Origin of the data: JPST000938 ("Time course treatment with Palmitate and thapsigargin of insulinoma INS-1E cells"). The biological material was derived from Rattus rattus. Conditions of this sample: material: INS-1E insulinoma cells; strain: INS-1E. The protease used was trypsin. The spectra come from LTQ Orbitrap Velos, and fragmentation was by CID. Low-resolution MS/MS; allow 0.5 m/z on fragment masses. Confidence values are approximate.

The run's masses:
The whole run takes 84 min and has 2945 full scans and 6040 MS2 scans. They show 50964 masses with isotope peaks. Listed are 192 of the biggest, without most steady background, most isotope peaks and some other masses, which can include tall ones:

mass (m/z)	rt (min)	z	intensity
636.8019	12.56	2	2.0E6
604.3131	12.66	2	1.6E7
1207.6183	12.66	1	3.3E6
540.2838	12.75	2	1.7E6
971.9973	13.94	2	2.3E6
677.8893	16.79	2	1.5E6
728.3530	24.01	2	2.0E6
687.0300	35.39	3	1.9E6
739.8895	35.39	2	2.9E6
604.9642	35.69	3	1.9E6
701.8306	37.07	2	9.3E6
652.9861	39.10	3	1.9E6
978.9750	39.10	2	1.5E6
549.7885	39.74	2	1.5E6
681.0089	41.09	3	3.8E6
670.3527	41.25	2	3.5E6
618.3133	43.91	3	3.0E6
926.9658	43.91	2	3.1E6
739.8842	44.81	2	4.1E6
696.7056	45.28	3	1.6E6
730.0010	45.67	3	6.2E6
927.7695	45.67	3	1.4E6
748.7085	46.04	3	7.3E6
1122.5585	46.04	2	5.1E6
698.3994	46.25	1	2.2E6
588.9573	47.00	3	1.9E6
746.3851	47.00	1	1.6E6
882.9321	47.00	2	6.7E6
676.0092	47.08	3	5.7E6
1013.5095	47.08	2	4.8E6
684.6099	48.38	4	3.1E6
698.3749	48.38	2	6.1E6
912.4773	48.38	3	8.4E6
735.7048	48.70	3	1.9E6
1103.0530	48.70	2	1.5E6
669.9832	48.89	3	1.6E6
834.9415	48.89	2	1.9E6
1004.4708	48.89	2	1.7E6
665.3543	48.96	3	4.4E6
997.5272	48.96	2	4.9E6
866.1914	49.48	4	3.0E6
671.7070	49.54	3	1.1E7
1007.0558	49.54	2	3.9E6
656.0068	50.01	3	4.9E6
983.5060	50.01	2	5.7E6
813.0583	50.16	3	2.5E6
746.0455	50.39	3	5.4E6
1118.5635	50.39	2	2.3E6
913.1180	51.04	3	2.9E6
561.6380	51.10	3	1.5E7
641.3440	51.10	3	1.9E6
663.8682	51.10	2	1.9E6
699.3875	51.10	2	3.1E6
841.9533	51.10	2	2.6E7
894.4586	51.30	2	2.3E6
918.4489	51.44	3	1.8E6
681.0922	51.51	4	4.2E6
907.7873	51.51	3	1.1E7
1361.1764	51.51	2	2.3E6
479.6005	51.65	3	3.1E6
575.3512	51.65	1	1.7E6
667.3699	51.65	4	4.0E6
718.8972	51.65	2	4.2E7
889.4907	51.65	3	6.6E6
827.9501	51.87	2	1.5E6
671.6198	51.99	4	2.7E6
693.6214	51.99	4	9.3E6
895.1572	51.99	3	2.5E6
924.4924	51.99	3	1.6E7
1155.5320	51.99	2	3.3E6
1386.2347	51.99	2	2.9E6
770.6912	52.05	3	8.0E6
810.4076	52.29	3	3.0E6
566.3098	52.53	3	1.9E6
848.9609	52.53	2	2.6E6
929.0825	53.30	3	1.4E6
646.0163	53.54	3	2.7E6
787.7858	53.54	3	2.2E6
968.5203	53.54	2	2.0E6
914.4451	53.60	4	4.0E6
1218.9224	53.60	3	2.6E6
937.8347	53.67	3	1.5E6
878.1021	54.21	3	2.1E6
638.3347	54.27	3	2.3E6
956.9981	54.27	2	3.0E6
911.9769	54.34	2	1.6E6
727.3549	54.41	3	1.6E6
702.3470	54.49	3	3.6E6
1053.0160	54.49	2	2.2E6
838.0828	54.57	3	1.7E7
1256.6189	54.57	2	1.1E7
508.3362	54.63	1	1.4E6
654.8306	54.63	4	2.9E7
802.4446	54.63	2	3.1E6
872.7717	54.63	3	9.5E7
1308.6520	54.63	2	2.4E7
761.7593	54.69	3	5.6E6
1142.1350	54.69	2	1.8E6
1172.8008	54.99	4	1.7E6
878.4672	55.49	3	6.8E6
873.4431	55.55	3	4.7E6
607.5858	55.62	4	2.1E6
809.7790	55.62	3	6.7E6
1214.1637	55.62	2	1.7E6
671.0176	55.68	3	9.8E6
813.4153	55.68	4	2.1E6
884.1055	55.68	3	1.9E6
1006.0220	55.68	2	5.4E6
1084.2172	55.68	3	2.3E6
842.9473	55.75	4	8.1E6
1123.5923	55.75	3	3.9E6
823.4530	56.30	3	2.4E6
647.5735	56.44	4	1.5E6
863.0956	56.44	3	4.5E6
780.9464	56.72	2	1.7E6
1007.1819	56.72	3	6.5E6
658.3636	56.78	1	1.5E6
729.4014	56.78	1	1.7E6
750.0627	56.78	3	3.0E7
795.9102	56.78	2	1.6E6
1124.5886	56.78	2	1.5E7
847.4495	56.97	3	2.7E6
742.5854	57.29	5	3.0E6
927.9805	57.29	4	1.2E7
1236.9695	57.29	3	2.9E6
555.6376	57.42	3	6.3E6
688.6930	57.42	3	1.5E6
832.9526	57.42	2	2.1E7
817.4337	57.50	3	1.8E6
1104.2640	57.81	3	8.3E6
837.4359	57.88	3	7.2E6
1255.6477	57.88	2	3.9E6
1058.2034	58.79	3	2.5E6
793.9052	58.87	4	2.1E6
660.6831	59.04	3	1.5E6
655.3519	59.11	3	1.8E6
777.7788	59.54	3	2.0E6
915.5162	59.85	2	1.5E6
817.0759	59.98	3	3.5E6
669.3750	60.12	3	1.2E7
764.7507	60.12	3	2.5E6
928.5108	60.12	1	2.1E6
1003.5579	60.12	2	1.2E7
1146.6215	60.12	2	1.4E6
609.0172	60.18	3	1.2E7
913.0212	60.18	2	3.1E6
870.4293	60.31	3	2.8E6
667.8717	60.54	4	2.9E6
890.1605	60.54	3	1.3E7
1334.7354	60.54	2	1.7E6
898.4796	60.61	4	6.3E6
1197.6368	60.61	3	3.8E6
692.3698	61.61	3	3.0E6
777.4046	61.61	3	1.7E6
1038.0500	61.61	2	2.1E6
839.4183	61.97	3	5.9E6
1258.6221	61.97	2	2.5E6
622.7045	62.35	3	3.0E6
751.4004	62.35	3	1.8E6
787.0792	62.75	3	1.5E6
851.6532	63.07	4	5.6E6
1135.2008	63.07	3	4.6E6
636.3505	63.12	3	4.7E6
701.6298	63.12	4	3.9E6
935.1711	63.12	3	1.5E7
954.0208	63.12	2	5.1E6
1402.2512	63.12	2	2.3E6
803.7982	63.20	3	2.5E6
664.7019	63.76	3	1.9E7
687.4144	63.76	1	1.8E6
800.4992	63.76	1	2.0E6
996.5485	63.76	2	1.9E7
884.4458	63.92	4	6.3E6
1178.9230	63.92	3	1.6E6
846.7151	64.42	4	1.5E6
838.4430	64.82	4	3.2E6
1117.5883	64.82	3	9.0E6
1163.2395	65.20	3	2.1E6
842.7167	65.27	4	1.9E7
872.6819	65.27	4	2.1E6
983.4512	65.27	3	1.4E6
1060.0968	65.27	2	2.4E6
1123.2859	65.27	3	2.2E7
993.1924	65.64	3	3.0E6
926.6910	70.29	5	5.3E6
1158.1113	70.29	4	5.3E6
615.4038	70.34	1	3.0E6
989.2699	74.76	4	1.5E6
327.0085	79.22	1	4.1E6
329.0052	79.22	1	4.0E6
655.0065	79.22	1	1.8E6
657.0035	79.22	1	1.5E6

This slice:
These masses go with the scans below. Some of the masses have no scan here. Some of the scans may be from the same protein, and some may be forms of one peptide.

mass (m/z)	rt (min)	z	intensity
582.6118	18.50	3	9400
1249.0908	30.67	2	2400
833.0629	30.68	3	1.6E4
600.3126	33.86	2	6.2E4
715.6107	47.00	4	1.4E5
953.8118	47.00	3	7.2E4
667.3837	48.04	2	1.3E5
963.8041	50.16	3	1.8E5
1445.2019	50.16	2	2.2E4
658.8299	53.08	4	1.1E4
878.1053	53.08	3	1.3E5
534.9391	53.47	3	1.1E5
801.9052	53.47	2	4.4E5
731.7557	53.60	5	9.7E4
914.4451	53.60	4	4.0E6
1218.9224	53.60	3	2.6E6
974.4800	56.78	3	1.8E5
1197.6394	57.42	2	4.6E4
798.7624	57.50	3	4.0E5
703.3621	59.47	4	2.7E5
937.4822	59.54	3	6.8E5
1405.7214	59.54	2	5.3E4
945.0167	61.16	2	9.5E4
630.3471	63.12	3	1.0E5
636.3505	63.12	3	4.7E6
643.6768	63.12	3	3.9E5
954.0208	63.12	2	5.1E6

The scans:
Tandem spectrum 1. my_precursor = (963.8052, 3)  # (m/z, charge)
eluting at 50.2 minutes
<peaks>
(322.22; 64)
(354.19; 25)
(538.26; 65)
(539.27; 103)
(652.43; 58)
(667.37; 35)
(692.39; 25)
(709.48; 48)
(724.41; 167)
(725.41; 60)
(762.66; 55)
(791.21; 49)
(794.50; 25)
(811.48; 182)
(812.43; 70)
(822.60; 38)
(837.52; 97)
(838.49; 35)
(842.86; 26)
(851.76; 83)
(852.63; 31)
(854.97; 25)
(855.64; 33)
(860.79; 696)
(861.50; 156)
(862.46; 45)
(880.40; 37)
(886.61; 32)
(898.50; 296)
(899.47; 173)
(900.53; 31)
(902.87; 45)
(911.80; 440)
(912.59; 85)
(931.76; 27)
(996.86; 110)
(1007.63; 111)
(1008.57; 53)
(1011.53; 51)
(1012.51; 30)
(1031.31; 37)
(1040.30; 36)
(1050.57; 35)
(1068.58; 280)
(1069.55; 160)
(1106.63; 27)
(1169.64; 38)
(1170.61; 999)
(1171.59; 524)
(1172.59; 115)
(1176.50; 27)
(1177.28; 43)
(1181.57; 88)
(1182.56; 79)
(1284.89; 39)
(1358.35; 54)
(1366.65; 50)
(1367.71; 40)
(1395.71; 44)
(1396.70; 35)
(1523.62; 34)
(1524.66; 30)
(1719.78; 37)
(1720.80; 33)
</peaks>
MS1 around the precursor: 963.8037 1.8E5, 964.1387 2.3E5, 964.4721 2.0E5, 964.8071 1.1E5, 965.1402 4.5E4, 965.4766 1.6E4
Interpreted peaks: 322.22 = y2 +FR; 538.26 = y4 +TD; 667.37 = y5 +E; 724.41 = y6 +G; 811.48 = y7 +S; 898.50 = y8 +S; 1011.53 = y9 +L; 1068.58 = y10 +G; 1181.57 = y11 +L; 1366.65 = y13 +GQ; 1719.78 = y16 +PQQ; 860.79 = y16^2; 837.52 = b5; 1007.63 = b7 +LG; 1170.61 = b8 +Y; 1395.71 = b10 +PQ; 791.21 = b12^2 +QG; 854.97 = b13^2 +Q; 911.80 = b14^2 +L; 996.86 = b16^2 +GL; 1040.30 = b17^2 +S; 1284.89 = b22^2; 1358.35 = b23^2 +F; 794.50 = y7-NH3; 880.40 = y8-H2O; 1050.57 = y10-H2O; 851.76 = y16-H2O^2; 725.41 = y6 iso1; 812.43 = y7 iso1; 838.49 = b5 iso1; 899.47 = y8 iso1; 1008.57 = b7 iso1; 1012.51 = y9 iso1; 1069.55 = y10 iso1; 1171.59 = b8 iso1; 1182.56 = y11 iso1; 1367.71 = y13 iso1; 1396.70 = b10 iso1; 1720.80 = y16 iso1
First choice: [iTRAQ8plex]-VM[Oxidation]GNDLGYPQQGQLGLSSGETDFR (99%)

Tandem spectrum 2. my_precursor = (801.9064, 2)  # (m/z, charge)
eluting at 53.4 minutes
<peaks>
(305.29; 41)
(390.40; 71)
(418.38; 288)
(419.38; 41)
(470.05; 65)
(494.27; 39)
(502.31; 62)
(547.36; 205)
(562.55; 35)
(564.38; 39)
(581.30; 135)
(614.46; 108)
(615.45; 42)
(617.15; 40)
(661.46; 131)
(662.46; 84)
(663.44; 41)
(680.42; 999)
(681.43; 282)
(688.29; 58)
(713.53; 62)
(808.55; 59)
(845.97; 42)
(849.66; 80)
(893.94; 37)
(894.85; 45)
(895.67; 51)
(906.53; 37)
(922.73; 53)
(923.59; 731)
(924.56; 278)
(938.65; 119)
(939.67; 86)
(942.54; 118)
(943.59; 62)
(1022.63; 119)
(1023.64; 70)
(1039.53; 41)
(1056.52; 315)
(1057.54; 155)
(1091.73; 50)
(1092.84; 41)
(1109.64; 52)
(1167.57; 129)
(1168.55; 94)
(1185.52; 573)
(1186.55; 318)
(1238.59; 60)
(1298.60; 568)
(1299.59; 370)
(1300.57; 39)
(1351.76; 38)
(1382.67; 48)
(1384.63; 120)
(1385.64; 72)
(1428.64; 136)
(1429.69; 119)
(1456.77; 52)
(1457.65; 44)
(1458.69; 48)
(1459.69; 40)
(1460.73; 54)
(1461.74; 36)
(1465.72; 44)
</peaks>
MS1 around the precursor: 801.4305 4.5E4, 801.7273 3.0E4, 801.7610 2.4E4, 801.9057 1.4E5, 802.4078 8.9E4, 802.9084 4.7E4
Interpreted peaks: 494.27 = y4; 581.30 = y5 +S; 680.42 = y6 +V; 942.54 = y8 +FD; 1056.52 = y9 +N; 1185.52 = y10 +E; 418.38 = b1 +[iTRAQ8plex]-I; 547.36 = b2 +E; 661.46 = b3 +N; 808.55 = b4 +F; 923.59 = b5 +D; 1022.63 = b6 +V; 1109.64 = b7 +S; 1428.64 = b10 +FGD; 564.38 = y5-NH3; 1039.53 = y9-NH3; 1167.57 = y10-H2O; 906.53 = b5-NH3; 1091.73 = b7-H2O; 390.40 = a1; 419.38 = b1 iso1; 681.43 = y6 iso1; 924.56 = b5 iso1; 943.59 = y8 iso1; 1023.64 = b6 iso1; 1057.54 = y9 iso1; 1092.84 = b7-H2O iso1; 1186.55 = y10 iso1; 1429.69 = b10 iso1
First choice: [iTRAQ8plex]-IENFDVSFGDR (99%)

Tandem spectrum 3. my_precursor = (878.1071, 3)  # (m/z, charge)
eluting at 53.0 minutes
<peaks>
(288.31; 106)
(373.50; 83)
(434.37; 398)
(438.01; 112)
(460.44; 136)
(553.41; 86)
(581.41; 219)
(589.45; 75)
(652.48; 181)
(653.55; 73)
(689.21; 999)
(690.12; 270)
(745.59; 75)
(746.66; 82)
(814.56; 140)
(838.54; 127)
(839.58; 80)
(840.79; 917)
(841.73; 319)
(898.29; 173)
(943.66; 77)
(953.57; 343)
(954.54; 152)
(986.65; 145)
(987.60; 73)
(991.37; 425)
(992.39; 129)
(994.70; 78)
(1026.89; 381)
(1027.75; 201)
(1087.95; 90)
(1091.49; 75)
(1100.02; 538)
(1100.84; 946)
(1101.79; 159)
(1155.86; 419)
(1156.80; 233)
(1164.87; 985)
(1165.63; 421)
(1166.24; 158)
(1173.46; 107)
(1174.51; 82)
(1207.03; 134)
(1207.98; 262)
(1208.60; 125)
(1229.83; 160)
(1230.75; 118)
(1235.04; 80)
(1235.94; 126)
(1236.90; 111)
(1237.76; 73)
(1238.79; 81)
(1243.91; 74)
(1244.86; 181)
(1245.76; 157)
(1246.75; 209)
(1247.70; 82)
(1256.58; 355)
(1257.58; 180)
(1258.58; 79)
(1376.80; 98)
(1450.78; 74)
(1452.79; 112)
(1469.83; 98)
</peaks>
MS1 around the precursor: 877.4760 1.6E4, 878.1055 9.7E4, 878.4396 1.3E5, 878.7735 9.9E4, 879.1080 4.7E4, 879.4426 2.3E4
Interpreted peaks: 288.31 = y2 +LR; 460.44 = y4 +TA; 589.45 = y5 +E; 745.59 = y6 +R; 373.50 = y6^2; 438.01 = y7^2 +E; 1376.80 = y11; 689.21 = y11^2; 746.66 = y12^2 +D; 840.79 = y14^2 +TS; 898.29 = y15^2 +D; 991.37 = y17^2 +GE; 1026.89 = y18^2 +A; 1100.02 = y19^2 +F; 434.37 = b1 +[iTRAQ8plex]-E; 581.41 = b2 +F; 652.48 = b3 +A; 838.54 = b5 +GE; 953.57 = b6 +D; 1256.58 = b9 +TSD; 1173.46 = b18^2; 1229.83 = b19^2 +L; 986.65 = y8-NH3; 1246.75 = y10-NH3; 553.41 = a2; 653.55 = b3 iso1; 839.58 = b5 iso1; 954.54 = b6 iso1; 987.60 = y8-NH3 iso1; 1247.70 = y10-NH3 iso1; 1257.58 = b9 iso1
First choice: [iTRAQ8plex]-EFAGEDTSDLFLEERETALR (99%)

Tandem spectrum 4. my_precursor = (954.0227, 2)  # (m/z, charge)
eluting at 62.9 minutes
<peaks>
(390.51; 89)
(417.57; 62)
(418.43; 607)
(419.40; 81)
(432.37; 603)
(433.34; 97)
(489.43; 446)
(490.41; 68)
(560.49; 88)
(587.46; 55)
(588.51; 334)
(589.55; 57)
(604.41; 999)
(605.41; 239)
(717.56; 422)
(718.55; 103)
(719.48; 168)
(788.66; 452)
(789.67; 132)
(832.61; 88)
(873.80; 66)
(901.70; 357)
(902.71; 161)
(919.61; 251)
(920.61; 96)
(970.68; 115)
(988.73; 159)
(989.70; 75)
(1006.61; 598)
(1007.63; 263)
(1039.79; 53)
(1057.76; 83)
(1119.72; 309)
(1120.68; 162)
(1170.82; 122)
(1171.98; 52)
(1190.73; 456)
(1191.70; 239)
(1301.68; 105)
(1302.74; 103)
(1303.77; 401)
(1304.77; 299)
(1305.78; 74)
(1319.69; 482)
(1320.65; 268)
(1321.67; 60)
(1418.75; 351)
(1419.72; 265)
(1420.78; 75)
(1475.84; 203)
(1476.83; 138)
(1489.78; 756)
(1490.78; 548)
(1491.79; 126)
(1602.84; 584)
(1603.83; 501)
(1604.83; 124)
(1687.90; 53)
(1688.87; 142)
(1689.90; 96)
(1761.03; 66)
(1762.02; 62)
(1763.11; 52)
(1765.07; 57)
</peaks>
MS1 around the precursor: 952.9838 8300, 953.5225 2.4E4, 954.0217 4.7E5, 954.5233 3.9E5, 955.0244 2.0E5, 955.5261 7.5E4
Interpreted peaks: 432.37 = y4; 604.41 = y6 +GD; 719.48 = y7 +D; 832.61 = y8 +L; 919.61 = y9 +S; 1006.61 = y10 +S; 1119.72 = y11 +L; 1190.73 = y12 +A; 1319.69 = y13 +E; 1418.75 = y14 +V; 1489.78 = y15 +A; 418.43 = b1 +[iTRAQ8plex]-L; 489.43 = b2 +A; 588.51 = b3 +V; 717.56 = b4 +E; 788.66 = b5 +A; 901.70 = b6 +L; 988.73 = b7 +S; 1303.77 = b10 +SLD; 1475.84 = b12 +GD; 1301.68 = y13-H2O; 970.68 = b7-H2O; 1057.76 = b8-H2O; 1170.82 = b9-H2O; 390.51 = a1; 560.49 = a3; 873.80 = a6; 419.40 = b1 iso1; 433.34 = y4 iso1; 490.41 = b2 iso1; 589.55 = b3 iso1; 605.41 = y6 iso1; 718.55 = b4 iso1; 789.67 = b5 iso1; 902.71 = b6 iso1; 920.61 = y9 iso1; 989.70 = b7 iso1; 1007.63 = y10 iso1; 1120.68 = y11 iso1; 1171.98 = b9-H2O iso1; 1191.70 = y12 iso1; 1304.77 = b10 iso1; 1320.65 = y13 iso1; 1419.72 = y14 iso1; 1476.83 = b12 iso1; 1490.78 = y15 iso1
First choice: [iTRAQ8plex]-LAVEALSSLDGDLSGR (99%)

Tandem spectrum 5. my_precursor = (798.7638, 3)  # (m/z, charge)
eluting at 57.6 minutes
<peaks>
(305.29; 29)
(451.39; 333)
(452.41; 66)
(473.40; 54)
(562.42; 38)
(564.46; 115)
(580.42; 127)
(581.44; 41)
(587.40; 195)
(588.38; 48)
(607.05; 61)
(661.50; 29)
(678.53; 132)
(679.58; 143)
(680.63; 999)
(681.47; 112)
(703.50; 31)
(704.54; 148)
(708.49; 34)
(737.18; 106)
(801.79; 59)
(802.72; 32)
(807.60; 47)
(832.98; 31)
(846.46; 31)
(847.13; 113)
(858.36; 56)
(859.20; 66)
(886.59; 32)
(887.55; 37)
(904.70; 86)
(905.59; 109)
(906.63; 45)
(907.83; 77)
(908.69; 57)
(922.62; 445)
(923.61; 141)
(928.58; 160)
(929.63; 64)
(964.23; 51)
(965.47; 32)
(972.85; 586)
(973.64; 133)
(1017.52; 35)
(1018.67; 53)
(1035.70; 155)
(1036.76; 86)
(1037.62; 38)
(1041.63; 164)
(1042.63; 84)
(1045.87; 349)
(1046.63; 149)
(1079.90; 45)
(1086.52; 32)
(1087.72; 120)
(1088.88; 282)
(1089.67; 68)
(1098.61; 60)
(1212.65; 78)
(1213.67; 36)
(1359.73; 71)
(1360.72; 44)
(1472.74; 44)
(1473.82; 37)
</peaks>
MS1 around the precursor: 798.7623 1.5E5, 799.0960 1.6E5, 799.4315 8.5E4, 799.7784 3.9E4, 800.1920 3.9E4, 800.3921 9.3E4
Interpreted peaks: 451.39 = y1 +K[iTRAQ8plex]; 564.46 = y2 +L; 678.53 = y3 +N; 807.60 = y4 +E; 922.62 = y5 +D; 1035.70 = y6 +I; 904.70 = y13^2; 473.40 = b2 +[iTRAQ8plex]-PA; 587.40 = b3 +N; 928.58 = b6 +PDE; 1041.63 = b7 +I; 1098.61 = b8 +G; 1212.65 = b9 +N; 607.05 = b9^2; 1359.73 = b10 +F; 680.63 = b10^2; 1472.74 = b11 +I; 737.18 = b11^2; 859.20 = b13^2 +DE; 972.85 = b15^2 +NL; 661.50 = y3-NH3; 905.59 = y5-NH3; 1018.67 = y6-NH3; 847.13 = y12-H2O^2; 452.41 = y1 iso1; 588.38 = b3 iso1; 906.63 = y5-NH3 iso1; 923.61 = y5 iso1; 929.63 = b6 iso1; 1036.76 = y6 iso1; 1042.63 = b7 iso1; 1213.67 = b9 iso1; 1360.72 = b10 iso1; 1473.82 = b11 iso1
First choice: [iTRAQ8plex]-PANPDEIGNFIDENLK[iTRAQ8plex] (99%)

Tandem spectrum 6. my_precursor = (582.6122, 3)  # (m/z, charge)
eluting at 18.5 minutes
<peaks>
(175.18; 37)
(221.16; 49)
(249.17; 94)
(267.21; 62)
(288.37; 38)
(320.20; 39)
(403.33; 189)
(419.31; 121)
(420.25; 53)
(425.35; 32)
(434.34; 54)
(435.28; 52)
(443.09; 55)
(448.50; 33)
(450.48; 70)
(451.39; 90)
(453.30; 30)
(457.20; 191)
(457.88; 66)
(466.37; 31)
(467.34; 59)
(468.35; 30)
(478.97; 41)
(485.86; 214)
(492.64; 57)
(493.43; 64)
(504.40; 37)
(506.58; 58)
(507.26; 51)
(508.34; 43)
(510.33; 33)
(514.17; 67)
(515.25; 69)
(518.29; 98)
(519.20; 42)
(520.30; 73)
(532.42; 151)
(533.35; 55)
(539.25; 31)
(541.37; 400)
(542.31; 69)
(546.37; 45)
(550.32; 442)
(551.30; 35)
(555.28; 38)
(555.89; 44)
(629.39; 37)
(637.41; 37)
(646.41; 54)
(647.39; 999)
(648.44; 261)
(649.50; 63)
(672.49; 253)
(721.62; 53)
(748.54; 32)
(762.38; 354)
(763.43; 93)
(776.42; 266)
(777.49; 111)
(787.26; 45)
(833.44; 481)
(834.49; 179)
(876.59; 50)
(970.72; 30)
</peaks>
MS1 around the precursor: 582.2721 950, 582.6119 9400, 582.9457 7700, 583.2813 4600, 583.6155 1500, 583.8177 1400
Interpreted peaks: 175.18 = y1 +R; 403.33 = y3 +VE; 518.29 = y4 +D; 762.38 = y6 +N[Deamidated]E; 833.44 = y7 +A; 485.86 = y8^2 +H; 419.31 = b1 +[iTRAQ8plex]-N; 532.42 = b2 +I; 776.42 = b4 +DE; 457.20 = b5^2 +H; 672.49 = b9^2; 504.40 = a2; 541.37 = b7-H2O^2 or y9-H2O^2; 550.32 = y9^2 or b7^2; 647.39 = y5 or b3; 519.20 = y4 iso1; 533.35 = b2 iso1; 763.43 = y6 iso1; 777.49 = b4 iso1; 834.49 = y7 iso1
First choice: [iTRAQ8plex]-NIDEHAN[Deamidated]EDVER (75%)

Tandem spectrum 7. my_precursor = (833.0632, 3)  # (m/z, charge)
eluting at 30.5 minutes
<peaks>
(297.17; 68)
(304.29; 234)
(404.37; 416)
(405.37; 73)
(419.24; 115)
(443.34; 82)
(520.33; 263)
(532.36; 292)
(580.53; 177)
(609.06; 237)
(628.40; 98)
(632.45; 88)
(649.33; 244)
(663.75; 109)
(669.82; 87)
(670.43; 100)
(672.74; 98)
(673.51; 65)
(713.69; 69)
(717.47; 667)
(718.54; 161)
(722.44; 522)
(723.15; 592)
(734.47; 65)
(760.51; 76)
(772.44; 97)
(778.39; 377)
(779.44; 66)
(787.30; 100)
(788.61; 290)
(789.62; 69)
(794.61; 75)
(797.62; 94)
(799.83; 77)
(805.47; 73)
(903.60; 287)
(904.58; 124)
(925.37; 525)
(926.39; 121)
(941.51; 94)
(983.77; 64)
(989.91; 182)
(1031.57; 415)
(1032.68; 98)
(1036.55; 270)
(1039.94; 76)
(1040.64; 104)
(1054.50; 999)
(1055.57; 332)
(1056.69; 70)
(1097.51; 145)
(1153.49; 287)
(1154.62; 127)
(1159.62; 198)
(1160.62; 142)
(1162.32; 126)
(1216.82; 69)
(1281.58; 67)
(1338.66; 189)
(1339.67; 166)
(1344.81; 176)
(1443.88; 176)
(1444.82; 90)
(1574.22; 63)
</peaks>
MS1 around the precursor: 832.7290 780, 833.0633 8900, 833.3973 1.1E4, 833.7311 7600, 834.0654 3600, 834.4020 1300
Interpreted peaks: 304.29 = y2 +ER; 419.24 = y3 +D; 520.33 = y4 +T; 649.33 = y5 +E; 778.39 = y6 +E; 925.37 = y7 +M[Oxidation]; 1054.50 = y8 +E; 1153.49 = y9 +V; 1281.58 = y10 +Q; 1338.66 = y11 +G; 669.82 = y11^2; 983.77 = y17^2; 404.37 = b1 +[iTRAQ8plex]-V; 532.36 = b2 +Q; 717.47 = b4 +GQ; 903.60 = b6 +VS; 1031.57 = b7 +Q; 1159.62 = b8 +Q; 580.53 = b8^2; 1216.82 = b9 +G; 609.06 = b9^2; 1344.81 = b10 +Q; 672.74 = b10^2; 1443.88 = b11 +V; 722.44 = b11^2; 787.30 = b12^2 +E; 989.91 = b15^2 +M[Oxidation]EE; 1039.94 = b16^2 +T; 1097.51 = b17^2 +D; 1162.32 = b18^2 +E; 760.51 = y6-H2O; 1036.55 = y8-H2O; 713.69 = b11-H2O^2; 788.61 = a5; 632.45 = y10-H2O^2 or y5-NH3; 405.37 = b1 iso1; 718.54 = b4 iso1; 779.44 = y6 iso1; 904.58 = b6 iso1; 926.39 = y7 iso1; 1032.68 = b7 iso1; 1055.57 = y8 iso1; 1154.62 = y9 iso1; 1160.62 = b8 iso1; 1339.67 = y11 iso1; 1444.82 = b11 iso1
First choice: [iTRAQ8plex]-VQGQVSQQGQVEM[Oxidation]EETDER (99%)

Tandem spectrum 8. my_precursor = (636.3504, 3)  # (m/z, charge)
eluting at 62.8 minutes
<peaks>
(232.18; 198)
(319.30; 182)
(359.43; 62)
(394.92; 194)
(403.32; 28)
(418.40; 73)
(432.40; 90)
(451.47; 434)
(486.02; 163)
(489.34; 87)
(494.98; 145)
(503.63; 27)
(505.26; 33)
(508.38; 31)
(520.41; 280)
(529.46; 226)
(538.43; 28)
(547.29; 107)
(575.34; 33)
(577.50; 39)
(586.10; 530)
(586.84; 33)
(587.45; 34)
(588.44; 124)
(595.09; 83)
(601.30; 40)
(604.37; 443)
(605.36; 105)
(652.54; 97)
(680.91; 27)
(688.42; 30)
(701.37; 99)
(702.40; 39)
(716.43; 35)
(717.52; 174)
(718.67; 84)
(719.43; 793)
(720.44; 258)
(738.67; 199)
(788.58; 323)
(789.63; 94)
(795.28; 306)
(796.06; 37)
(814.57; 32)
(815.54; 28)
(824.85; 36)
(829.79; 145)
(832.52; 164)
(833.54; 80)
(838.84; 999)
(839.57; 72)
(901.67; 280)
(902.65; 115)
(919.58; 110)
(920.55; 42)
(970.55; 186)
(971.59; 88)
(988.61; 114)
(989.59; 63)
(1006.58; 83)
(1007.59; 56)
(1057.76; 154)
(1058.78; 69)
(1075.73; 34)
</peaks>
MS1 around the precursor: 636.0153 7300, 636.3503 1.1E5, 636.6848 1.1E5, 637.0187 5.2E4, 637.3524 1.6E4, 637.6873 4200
The same neutral mass as scan 4, at another charge and at about the same time. Recurring here: that scan's b6, b7, y4, y6, y7, y8, y9 and y10.
Interpreted peaks: 232.18 = y2 +GR; 319.30 = y3 +S; 432.40 = y4 +L; 547.29 = y5 +D; 604.37 = y6 +G; 719.43 = y7 +D; 832.52 = y8 +L; 919.58 = y9 +S; 1006.58 = y10 +S; 418.40 = b1 +[iTRAQ8plex]-L; 489.34 = b2 +A; 588.44 = b3 +V; 717.52 = b4 +E; 788.58 = b5 +A; 901.67 = b6 +L; 988.61 = b7 +S; 1075.73 = b8 +S; 538.43 = b8^2; 595.09 = b9^2 +L; 652.54 = b10^2 +D; 680.91 = b11^2 +G; 738.67 = b12^2 +D; 795.28 = b13^2 +L; 838.84 = b14^2 +S; 701.37 = y7-H2O; 814.57 = y8-H2O; 586.10 = b9-H2O^2; 451.47 = b6^2 or y9-H2O^2; 494.98 = y10-H2O^2 or b7^2; 605.36 = y6 iso1; 718.67 = b4 iso1; 720.44 = y7 iso1; 789.63 = b5 iso1; 833.54 = y8 iso1; 902.65 = b6 iso1; 920.55 = y9 iso1; 989.59 = b7 iso1; 1007.59 = y10 iso1
First choice: [iTRAQ8plex]-LAVEALSSLDGDLSGR (99%)

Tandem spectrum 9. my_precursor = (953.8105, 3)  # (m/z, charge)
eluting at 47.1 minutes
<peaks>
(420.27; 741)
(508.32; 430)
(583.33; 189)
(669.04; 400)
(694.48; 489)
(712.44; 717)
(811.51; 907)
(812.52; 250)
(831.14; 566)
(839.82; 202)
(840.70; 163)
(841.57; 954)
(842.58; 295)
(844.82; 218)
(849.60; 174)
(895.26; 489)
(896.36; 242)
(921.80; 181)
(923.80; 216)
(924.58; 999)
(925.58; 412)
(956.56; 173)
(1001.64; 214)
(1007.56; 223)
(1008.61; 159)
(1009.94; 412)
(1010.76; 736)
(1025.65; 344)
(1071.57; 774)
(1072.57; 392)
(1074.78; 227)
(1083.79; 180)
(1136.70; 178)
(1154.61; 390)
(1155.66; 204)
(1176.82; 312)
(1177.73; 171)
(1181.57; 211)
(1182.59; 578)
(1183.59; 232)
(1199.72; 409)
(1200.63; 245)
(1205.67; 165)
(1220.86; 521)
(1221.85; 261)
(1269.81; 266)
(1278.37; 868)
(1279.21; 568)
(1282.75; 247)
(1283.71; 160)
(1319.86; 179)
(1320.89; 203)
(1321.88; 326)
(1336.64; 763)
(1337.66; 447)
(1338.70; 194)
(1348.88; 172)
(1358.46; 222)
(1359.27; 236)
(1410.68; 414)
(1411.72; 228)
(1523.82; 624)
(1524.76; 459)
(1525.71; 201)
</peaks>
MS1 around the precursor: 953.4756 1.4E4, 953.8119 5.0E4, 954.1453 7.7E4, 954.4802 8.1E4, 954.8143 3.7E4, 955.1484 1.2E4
Interpreted peaks: 508.32 = y2 +GK[iTRAQ8plex]; 694.48 = y4 +GE; 841.57 = y5 +F; 956.56 = y6 +D; 1071.57 = y7 +D; 1199.72 = y8 +Q; 1336.64 = y9 +H; 669.04 = y9^2; 1220.86 = y18^2; 420.27 = b1 +[iTRAQ8plex]-D; 583.33 = b2 +Y; 712.44 = b3 +E; 811.51 = b4 +V; 924.58 = b5 +I; 1025.65 = b6 +T; 1154.61 = b7 +E; 1282.75 = b8 +Q; 1410.68 = b9 +Q; 1523.82 = b10 +I; 831.14 = b11^2 +H; 895.26 = b12^2 +Q; 1009.94 = b14^2 +DD; 1083.79 = b15^2 +F; 1176.82 = b17^2 +GE; 1181.57 = y8-H2O; 1007.56 = b6-H2O; 1136.70 = b7-H2O; 1074.78 = y16^2 or b15-H2O^2; 812.52 = b4 iso1; 842.58 = y5 iso1; 925.58 = b5 iso1; 1008.61 = b6-H2O iso1; 1072.57 = y7 iso1; 1155.66 = b7 iso1; 1200.63 = y8 iso1; 1283.71 = b8 iso1; 1337.66 = y9 iso1; 1411.72 = b9 iso1; 1524.76 = b10 iso1
First choice: [iTRAQ8plex]-DYEVITEQQIHQDDFGEGK[iTRAQ8plex] (99%)

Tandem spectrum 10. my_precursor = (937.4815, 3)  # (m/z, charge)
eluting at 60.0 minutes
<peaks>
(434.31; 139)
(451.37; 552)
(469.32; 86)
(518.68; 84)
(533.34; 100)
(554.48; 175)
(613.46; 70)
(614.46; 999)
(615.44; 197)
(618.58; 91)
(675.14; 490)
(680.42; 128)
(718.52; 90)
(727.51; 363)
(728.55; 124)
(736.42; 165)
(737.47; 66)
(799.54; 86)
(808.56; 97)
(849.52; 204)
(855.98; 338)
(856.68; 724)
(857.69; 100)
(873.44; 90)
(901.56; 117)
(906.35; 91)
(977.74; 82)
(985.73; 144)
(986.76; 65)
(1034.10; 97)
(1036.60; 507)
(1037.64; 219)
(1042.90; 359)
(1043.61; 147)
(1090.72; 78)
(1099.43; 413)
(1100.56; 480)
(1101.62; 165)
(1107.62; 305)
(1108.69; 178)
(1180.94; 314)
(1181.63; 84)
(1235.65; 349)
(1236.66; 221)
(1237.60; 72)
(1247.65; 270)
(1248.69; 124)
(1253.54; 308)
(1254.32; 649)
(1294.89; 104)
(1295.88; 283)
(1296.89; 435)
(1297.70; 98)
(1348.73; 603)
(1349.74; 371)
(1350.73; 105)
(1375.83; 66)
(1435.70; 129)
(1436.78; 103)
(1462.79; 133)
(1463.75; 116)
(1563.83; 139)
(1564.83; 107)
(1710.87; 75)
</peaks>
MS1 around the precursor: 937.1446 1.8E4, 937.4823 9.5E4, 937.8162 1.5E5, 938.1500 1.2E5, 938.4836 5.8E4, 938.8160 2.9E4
Interpreted peaks: 451.37 = y1 +K[iTRAQ8plex]; 614.46 = y2 +Y; 727.51 = y3 +L; 856.68 = y4 +E; 985.73 = y5 +E; 1100.56 = y6 +D; 1247.65 = y7 +F; 1375.83 = y8 +Q; 1462.79 = y9 +S; 434.31 = b1 +[iTRAQ8plex]-E; 533.34 = b2 +V; 680.42 = b3 +M[Oxidation]; 808.56 = b4 +Q; 469.32 = b5^2 +E; 1036.60 = b6 +V; 1107.62 = b7 +A; 554.48 = b7^2; 1235.65 = b8 +Q; 618.58 = b8^2; 1348.73 = b9 +L; 675.14 = b9^2; 1435.70 = b10 +S; 718.52 = b10^2; 1563.83 = b11 +Q; 1710.87 = b12 +F; 855.98 = b12^2; 1042.90 = b15^2 +DEE; 1099.43 = b16^2 +L; 1180.94 = b17^2 +Y; 615.44 = y2 iso1; 728.55 = y3 iso1; 857.69 = y4 iso1; 986.76 = y5 iso1; 1037.64 = b6 iso1; 1101.62 = y6 iso1; 1108.69 = b7 iso1; 1236.66 = b8 iso1; 1248.69 = y7 iso1; 1349.74 = b9 iso1; 1436.78 = b10 iso1; 1463.75 = y9 iso1; 1564.83 = b11 iso1
First choice: [iTRAQ8plex]-EVM[Oxidation]QEVAQLSQFDEELYK[iTRAQ8plex] (99%)

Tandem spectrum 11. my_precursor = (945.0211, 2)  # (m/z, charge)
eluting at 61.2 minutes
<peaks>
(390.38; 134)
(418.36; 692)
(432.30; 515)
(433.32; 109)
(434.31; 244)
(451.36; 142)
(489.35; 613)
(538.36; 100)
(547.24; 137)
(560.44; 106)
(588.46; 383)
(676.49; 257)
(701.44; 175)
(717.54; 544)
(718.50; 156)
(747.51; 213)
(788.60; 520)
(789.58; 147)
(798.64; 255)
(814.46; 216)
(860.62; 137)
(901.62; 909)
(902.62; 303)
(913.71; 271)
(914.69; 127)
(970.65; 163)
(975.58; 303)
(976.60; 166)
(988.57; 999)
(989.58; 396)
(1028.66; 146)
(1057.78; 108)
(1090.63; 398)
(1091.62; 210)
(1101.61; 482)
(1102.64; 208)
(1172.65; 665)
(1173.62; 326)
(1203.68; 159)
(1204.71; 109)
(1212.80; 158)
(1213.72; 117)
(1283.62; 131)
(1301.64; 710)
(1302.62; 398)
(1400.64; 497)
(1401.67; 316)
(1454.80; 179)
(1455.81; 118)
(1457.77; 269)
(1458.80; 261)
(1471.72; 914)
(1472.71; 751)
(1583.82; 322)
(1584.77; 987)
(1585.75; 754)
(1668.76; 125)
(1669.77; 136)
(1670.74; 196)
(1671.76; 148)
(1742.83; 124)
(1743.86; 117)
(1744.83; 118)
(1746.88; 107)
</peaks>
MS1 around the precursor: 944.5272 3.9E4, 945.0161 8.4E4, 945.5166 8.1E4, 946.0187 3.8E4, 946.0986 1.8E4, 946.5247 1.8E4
Compared with scan 8, this peptide measures about 18.00 Da lighter. Shared peaks include that scan's b1, b2, b3, b4, b5, b6, y4 and y5. Shifted by that mass: that scan's b7 to 970.65, b8 to 1057.78, y10 to 988.57.
Interpreted peaks: 432.30 = y4; 547.24 = y5 +D; 988.57 = y10; 1101.61 = y11 +L; 1172.65 = y12 +A; 1301.64 = y13 +E; 1400.64 = y14 +V; 1471.72 = y15 +A; 418.36 = b1 +[iTRAQ8plex]-L; 489.35 = b2 +A; 588.46 = b3 +V; 717.54 = b4 +E; 788.60 = b5 +A; 901.62 = b6 +L; 970.65 = b7 +S[Dehydrated]; 1057.78 = b8 +S; 1457.77 = b12; 814.46 = y8-H2O; 1283.62 = y13-H2O; 1454.80 = y15-NH3; 390.38 = a1; 560.44 = a3; 433.32 = y4 iso1; 718.50 = b4 iso1; 789.58 = b5 iso1; 902.62 = b6 iso1; 989.58 = y10 iso1; 1102.64 = y11 iso1; 1173.62 = y12 iso1; 1302.62 = y13 iso1; 1401.67 = y14 iso1; 1455.81 = y15-NH3 iso1; 1458.80 = b12 iso1; 1472.71 = y15 iso1
First choice: [iTRAQ8plex]-LAVEALS[Dehydrated]SLDGDLSGR (80%) / [iTRAQ8plex]-LAVEALSSLD[Dehydrated]GDLSGR (5%)
Localization is not certain.

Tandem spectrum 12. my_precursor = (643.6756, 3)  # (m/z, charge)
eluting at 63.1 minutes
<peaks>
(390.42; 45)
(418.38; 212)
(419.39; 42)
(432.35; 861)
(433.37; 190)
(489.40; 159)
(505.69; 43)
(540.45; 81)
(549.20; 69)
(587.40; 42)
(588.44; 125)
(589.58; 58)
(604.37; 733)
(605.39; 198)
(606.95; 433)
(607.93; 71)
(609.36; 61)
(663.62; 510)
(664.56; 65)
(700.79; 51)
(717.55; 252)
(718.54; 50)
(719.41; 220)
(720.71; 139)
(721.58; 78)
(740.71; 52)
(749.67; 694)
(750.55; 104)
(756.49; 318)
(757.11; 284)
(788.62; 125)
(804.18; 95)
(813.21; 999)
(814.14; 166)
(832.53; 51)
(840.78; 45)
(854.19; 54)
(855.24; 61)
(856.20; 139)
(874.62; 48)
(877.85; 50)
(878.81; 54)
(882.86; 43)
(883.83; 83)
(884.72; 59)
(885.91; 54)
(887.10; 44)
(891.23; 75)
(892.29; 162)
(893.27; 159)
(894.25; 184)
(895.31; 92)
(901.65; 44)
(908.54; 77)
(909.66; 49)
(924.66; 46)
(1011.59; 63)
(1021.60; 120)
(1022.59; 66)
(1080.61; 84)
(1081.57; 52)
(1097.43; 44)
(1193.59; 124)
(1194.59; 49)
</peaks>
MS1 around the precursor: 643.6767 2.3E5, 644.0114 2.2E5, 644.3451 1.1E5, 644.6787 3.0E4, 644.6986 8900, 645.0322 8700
Interpreted peaks: no assignments
First choice: none found

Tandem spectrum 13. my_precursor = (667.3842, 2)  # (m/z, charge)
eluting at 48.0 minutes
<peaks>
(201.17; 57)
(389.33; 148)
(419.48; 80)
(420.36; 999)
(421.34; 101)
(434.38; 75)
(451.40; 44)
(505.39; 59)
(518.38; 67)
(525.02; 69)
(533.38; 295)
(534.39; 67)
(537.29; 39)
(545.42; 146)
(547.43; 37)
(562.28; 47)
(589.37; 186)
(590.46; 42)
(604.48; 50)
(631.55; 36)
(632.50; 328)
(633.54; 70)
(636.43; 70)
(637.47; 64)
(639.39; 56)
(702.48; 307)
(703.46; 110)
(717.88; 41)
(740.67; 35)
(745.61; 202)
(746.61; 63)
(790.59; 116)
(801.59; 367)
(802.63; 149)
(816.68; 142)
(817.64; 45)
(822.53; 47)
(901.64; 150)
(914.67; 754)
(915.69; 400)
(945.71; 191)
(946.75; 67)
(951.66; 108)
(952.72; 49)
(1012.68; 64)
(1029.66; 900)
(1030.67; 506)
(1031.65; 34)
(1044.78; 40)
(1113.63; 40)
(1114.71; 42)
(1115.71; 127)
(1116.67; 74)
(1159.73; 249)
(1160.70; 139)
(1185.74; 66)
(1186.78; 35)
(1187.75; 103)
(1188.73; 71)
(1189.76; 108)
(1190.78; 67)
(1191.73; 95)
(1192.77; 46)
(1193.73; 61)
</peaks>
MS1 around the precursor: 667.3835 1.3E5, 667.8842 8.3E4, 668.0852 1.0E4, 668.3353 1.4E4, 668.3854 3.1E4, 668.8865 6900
Interpreted peaks: 389.33 = y3 +VDR; 518.38 = y4 +E; 589.37 = y5 +A; 702.48 = y6 +L; 801.59 = y7 +V; 914.67 = y8 +I; 420.36 = b1 +[iTRAQ8plex]-D; 533.38 = b2 +I; 632.50 = b3 +V; 745.61 = b4 +L; 816.68 = b5 +A; 945.71 = b6 +E; 1044.78 = b7 +V; 1159.73 = b8 +D; 505.39 = a2; 604.48 = a3; 421.34 = b1 iso1; 534.39 = b2 iso1; 590.46 = y5 iso1; 633.54 = b3 iso1; 703.46 = y6 iso1; 746.61 = b4 iso1; 802.63 = y7 iso1; 817.64 = b5 iso1; 915.69 = y8 iso1; 946.75 = b6 iso1; 1160.70 = b8 iso1
First choice: [iTRAQ8plex]-DIVLAEVDR (99%)

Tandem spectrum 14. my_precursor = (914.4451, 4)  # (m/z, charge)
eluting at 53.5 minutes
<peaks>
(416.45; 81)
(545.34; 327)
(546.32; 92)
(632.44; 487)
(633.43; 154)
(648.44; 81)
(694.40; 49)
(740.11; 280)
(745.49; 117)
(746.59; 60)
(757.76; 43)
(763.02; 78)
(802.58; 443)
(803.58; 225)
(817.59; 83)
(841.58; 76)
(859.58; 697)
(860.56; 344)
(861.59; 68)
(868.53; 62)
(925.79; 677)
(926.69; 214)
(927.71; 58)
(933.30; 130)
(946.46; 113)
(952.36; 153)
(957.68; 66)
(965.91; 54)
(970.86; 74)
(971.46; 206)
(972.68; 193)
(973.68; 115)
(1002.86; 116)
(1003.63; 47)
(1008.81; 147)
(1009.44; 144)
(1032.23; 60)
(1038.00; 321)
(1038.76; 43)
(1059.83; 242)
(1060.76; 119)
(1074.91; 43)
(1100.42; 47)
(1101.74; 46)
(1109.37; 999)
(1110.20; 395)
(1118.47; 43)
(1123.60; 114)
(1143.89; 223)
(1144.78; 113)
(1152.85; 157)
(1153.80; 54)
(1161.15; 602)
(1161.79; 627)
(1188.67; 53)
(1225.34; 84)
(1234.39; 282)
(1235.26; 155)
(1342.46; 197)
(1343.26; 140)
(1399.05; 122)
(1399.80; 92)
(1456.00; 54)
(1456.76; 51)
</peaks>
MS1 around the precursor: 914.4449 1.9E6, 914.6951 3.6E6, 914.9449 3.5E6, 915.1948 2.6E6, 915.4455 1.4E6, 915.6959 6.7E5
Interpreted peaks: 416.45 = y3 +QIR; 545.34 = y4 +E; 632.44 = y5 +S; 802.58 = y7 +GL; 859.58 = y8 +G; 972.68 = y9 +I; 1101.74 = y10 +E; 1188.67 = y11 +S; 933.30 = y25^3; 1074.91 = y29^3; 648.44 = b3 +[iTRAQ8plex]-EVD; 957.68 = b6 +PLV; 925.79 = b13^2; 1002.86 = b15^2 +PG; 1059.83 = b16^2 +N; 1109.37 = b17^2 +V; 1152.85 = b18^2 +S; 1234.39 = b19^2 +Y; 1342.46 = b21^2 +SE; 841.58 = y8-H2O; 817.59 = y15-H2O^2; 1225.34 = b19-H2O^2; 745.49 = y6 or b4; 1399.05 = b22^2 or y25^2; 546.32 = y4 iso1; 633.43 = y5 iso1; 860.56 = y8 iso1; 973.68 = y9 iso1
First choice: [iTRAQ8plex]-EVDPLVYNM[Oxidation]SHEDPGNVSYSEIGGLSEQIR (99%)

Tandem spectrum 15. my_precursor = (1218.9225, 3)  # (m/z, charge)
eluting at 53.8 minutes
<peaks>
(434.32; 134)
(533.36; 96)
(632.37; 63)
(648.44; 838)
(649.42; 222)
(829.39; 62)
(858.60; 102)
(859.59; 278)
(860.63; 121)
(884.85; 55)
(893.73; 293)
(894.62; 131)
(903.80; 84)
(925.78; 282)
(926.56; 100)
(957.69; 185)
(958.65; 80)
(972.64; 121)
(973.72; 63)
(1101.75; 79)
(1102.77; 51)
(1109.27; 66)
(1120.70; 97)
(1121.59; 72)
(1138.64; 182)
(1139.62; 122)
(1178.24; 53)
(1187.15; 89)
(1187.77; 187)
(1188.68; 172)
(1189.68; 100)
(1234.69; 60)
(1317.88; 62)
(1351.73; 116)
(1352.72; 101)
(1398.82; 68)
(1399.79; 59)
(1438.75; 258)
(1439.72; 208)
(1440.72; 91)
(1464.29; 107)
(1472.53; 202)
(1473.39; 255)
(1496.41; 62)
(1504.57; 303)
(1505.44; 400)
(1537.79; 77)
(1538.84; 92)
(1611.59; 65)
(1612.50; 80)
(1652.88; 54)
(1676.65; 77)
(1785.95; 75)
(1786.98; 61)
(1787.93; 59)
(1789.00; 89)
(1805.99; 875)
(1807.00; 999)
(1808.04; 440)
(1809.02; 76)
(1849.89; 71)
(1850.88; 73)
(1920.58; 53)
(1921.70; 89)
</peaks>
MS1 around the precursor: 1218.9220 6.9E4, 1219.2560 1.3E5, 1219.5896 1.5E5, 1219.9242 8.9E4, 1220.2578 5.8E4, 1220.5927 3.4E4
Same neutral mass as scan 14, at another charge and at about the same time. Shared peaks include scan 14's b6, b13^2, b17^2, y5, y8, y9, y10 and y11.
Interpreted peaks: 632.37 = y5; 859.59 = y8 +GGL; 972.64 = y9 +I; 1101.75 = y10 +E; 1188.68 = y11 +S; 1351.73 = y12 +Y; 1438.75 = y13 +S; 1537.79 = y14 +V; 1805.99 = y17 +PGN; 903.80 = y17^2; 1504.57 = y27^2; 434.32 = b1 +[iTRAQ8plex]-E; 533.36 = b2 +V; 648.44 = b3 +D; 858.60 = b5 +PL; 957.69 = b6 +V; 1120.70 = b7 +Y; 1234.69 = b8 +N; 1849.89 = b13; 925.78 = b13^2; 1109.27 = b17^2; 1398.82 = b22^2; 1789.00 = y17-NH3; 649.42 = b3 iso1; 860.63 = y8 iso1; 958.65 = b6 iso1; 973.72 = y9 iso1; 1121.59 = b7 iso1; 1189.68 = y11 iso1; 1352.72 = y12 iso1; 1439.72 = y13 iso1; 1538.84 = y14 iso1; 1807.00 = y17 iso1; 1850.88 = b13 iso1
First choice: [iTRAQ8plex]-EVDPLVYNM[Oxidation]SHEDPGNVSYSEIGGLSEQIR (99%)

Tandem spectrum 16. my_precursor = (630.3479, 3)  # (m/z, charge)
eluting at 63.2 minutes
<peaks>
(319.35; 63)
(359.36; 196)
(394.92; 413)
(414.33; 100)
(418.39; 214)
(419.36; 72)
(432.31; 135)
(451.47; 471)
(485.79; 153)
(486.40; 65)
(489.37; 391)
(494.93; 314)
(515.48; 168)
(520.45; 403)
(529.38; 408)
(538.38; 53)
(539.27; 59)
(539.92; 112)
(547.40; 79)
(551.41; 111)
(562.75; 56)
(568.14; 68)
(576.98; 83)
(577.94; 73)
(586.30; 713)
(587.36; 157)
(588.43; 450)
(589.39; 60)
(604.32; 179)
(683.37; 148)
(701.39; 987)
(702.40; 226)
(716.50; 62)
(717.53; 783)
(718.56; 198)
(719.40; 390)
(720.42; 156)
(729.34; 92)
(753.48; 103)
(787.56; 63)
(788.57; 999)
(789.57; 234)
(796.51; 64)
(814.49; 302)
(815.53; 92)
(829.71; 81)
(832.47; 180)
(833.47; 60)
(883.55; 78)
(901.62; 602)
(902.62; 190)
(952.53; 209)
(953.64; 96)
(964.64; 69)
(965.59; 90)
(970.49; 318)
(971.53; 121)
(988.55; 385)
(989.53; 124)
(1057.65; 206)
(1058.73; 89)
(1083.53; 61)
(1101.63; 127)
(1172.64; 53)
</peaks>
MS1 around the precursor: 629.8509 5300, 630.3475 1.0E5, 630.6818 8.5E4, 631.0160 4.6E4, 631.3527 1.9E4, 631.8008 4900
Relative to scan 8, the neutral mass is about 18.01 Da lighter. Shared peaks include scan 8's b5, b6, y3, y4, y5, y6, y7 and y8. Moved by the same mass, divided by the ion's charge: scan 8's b8 to 1057.65, b8^2 to 529.38, b12^2 to 729.34, b14^2 to 829.71, y10 to 988.55.
Interpreted peaks: 319.35 = y3 +SGR; 432.31 = y4 +L; 547.40 = y5 +D; 604.32 = y6 +G; 719.40 = y7 +D; 832.47 = y8 +L; 988.55 = y10 +S[Dehydrated]S; 494.93 = y10^2; 1101.63 = y11 +L; 551.41 = y11^2; 1172.64 = y12 +A; 418.39 = b1 +[iTRAQ8plex]-L; 489.37 = b2 +A; 588.43 = b3 +V; 717.53 = b4 +E; 788.57 = b5 +A; 394.92 = b5^2; 901.62 = b6 +L; 1057.65 = b8 +S[Dehydrated]S; 529.38 = b8^2; 729.34 = b12^2; 829.71 = b14^2 +LS; 414.33 = y4-H2O; 1083.53 = y11-H2O; 883.55 = b6-H2O; 952.53 = b7-H2O; 520.45 = b8-H2O^2; 576.98 = b9-H2O^2; 451.47 = b6^2 or y9-H2O^2; 485.79 = y10-H2O^2 or b7^2; 419.36 = b1 iso1; 589.39 = b3 iso1; 718.56 = b4 iso1; 720.42 = y7 iso1; 789.57 = b5 iso1; 833.47 = y8 iso1; 902.62 = b6 iso1; 953.64 = b7-H2O iso1; 989.53 = y10 iso1; 1058.73 = b8 iso1
First choice: [iTRAQ8plex]-LAVEALS[Dehydrated]SLDGDLSGR (90%)

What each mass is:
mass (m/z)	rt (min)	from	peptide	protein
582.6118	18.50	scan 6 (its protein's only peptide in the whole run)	[iTRAQ8plex]-NIDEHAN[Deamidated]EDVER (uncertain)	small monomeric GTPase (Q7TQ88), if the peptide is right (rests on one peptide)
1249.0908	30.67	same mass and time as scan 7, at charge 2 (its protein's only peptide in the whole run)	[iTRAQ8plex]-VQGQVSQQGQVEM[Oxidation]EETDER	Leng1 (rests on one peptide)
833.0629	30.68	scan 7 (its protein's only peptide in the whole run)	[iTRAQ8plex]-VQGQVSQQGQVEM[Oxidation]EETDER	Leng1 (rests on one peptide)
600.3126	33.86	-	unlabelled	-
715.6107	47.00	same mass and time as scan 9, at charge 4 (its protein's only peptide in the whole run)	[iTRAQ8plex]-DYEVITEQQIHQDDFGEGK[iTRAQ8plex]	Elp1 (rests on one peptide)
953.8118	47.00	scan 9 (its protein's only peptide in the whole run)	[iTRAQ8plex]-DYEVITEQQIHQDDFGEGK[iTRAQ8plex]	Elp1 (rests on one peptide)
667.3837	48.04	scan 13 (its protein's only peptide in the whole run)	[iTRAQ8plex]-DIVLAEVDR	Rbfa (rests on one peptide)
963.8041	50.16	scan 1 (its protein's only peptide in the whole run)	[iTRAQ8plex]-VM[Oxidation]GNDLGYPQQGQLGLSSGETDFR	Nr3c1 (rests on one peptide)
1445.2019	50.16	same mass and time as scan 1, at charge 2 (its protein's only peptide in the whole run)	[iTRAQ8plex]-VM[Oxidation]GNDLGYPQQGQLGLSSGETDFR	Nr3c1 (rests on one peptide)
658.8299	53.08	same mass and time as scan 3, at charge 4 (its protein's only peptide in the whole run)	[iTRAQ8plex]-EFAGEDTSDLFLEERETALR	Xpo1 (rests on one peptide)
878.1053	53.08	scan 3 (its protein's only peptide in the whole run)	[iTRAQ8plex]-EFAGEDTSDLFLEERETALR	Xpo1 (rests on one peptide)
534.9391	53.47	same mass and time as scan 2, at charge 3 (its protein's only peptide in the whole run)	[iTRAQ8plex]-IENFDVSFGDR	Abcf3 (rests on one peptide)
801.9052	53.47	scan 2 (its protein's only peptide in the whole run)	[iTRAQ8plex]-IENFDVSFGDR	Abcf3 (rests on one peptide)
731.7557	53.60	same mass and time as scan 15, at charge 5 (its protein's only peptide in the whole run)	[iTRAQ8plex]-EVDPLVYNM[Oxidation]SHEDPGNVSYSEIGGLSEQIR	Psmc6 (rests on one peptide)
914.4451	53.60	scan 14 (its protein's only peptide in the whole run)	[iTRAQ8plex]-EVDPLVYNM[Oxidation]SHEDPGNVSYSEIGGLSEQIR	Psmc6 (rests on one peptide)
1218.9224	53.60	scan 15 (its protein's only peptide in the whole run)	[iTRAQ8plex]-EVDPLVYNM[Oxidation]SHEDPGNVSYSEIGGLSEQIR	Psmc6 (rests on one peptide)
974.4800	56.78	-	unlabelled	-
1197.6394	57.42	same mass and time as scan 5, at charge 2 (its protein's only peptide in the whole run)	[iTRAQ8plex]-PANPDEIGNFIDENLK[iTRAQ8plex]	Cdh1 (rests on one peptide)
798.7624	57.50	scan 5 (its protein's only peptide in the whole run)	[iTRAQ8plex]-PANPDEIGNFIDENLK[iTRAQ8plex]	Cdh1 (rests on one peptide)
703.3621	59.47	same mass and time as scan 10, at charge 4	[iTRAQ8plex]-EVM[Oxidation]QEVAQLSQFDEELYK[iTRAQ8plex]	Sars1
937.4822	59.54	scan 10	[iTRAQ8plex]-EVM[Oxidation]QEVAQLSQFDEELYK[iTRAQ8plex]	Sars1
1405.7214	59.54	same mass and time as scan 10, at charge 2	[iTRAQ8plex]-EVM[Oxidation]QEVAQLSQFDEELYK[iTRAQ8plex]	Sars1
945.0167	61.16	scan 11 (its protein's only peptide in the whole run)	[iTRAQ8plex]-LAVEALS[Dehydrated]SLDGDLSGR (site uncertain)	Ckb (rests on one peptide)
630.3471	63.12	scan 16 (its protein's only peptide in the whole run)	[iTRAQ8plex]-LAVEALS[Dehydrated]SLDGDLSGR	Ckb (rests on one peptide)
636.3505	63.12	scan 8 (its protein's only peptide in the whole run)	[iTRAQ8plex]-LAVEALSSLDGDLSGR	Ckb (rests on one peptide)
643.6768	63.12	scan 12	unlabelled	-
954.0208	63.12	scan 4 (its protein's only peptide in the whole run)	[iTRAQ8plex]-LAVEALSSLDGDLSGR	Ckb (rests on one peptide)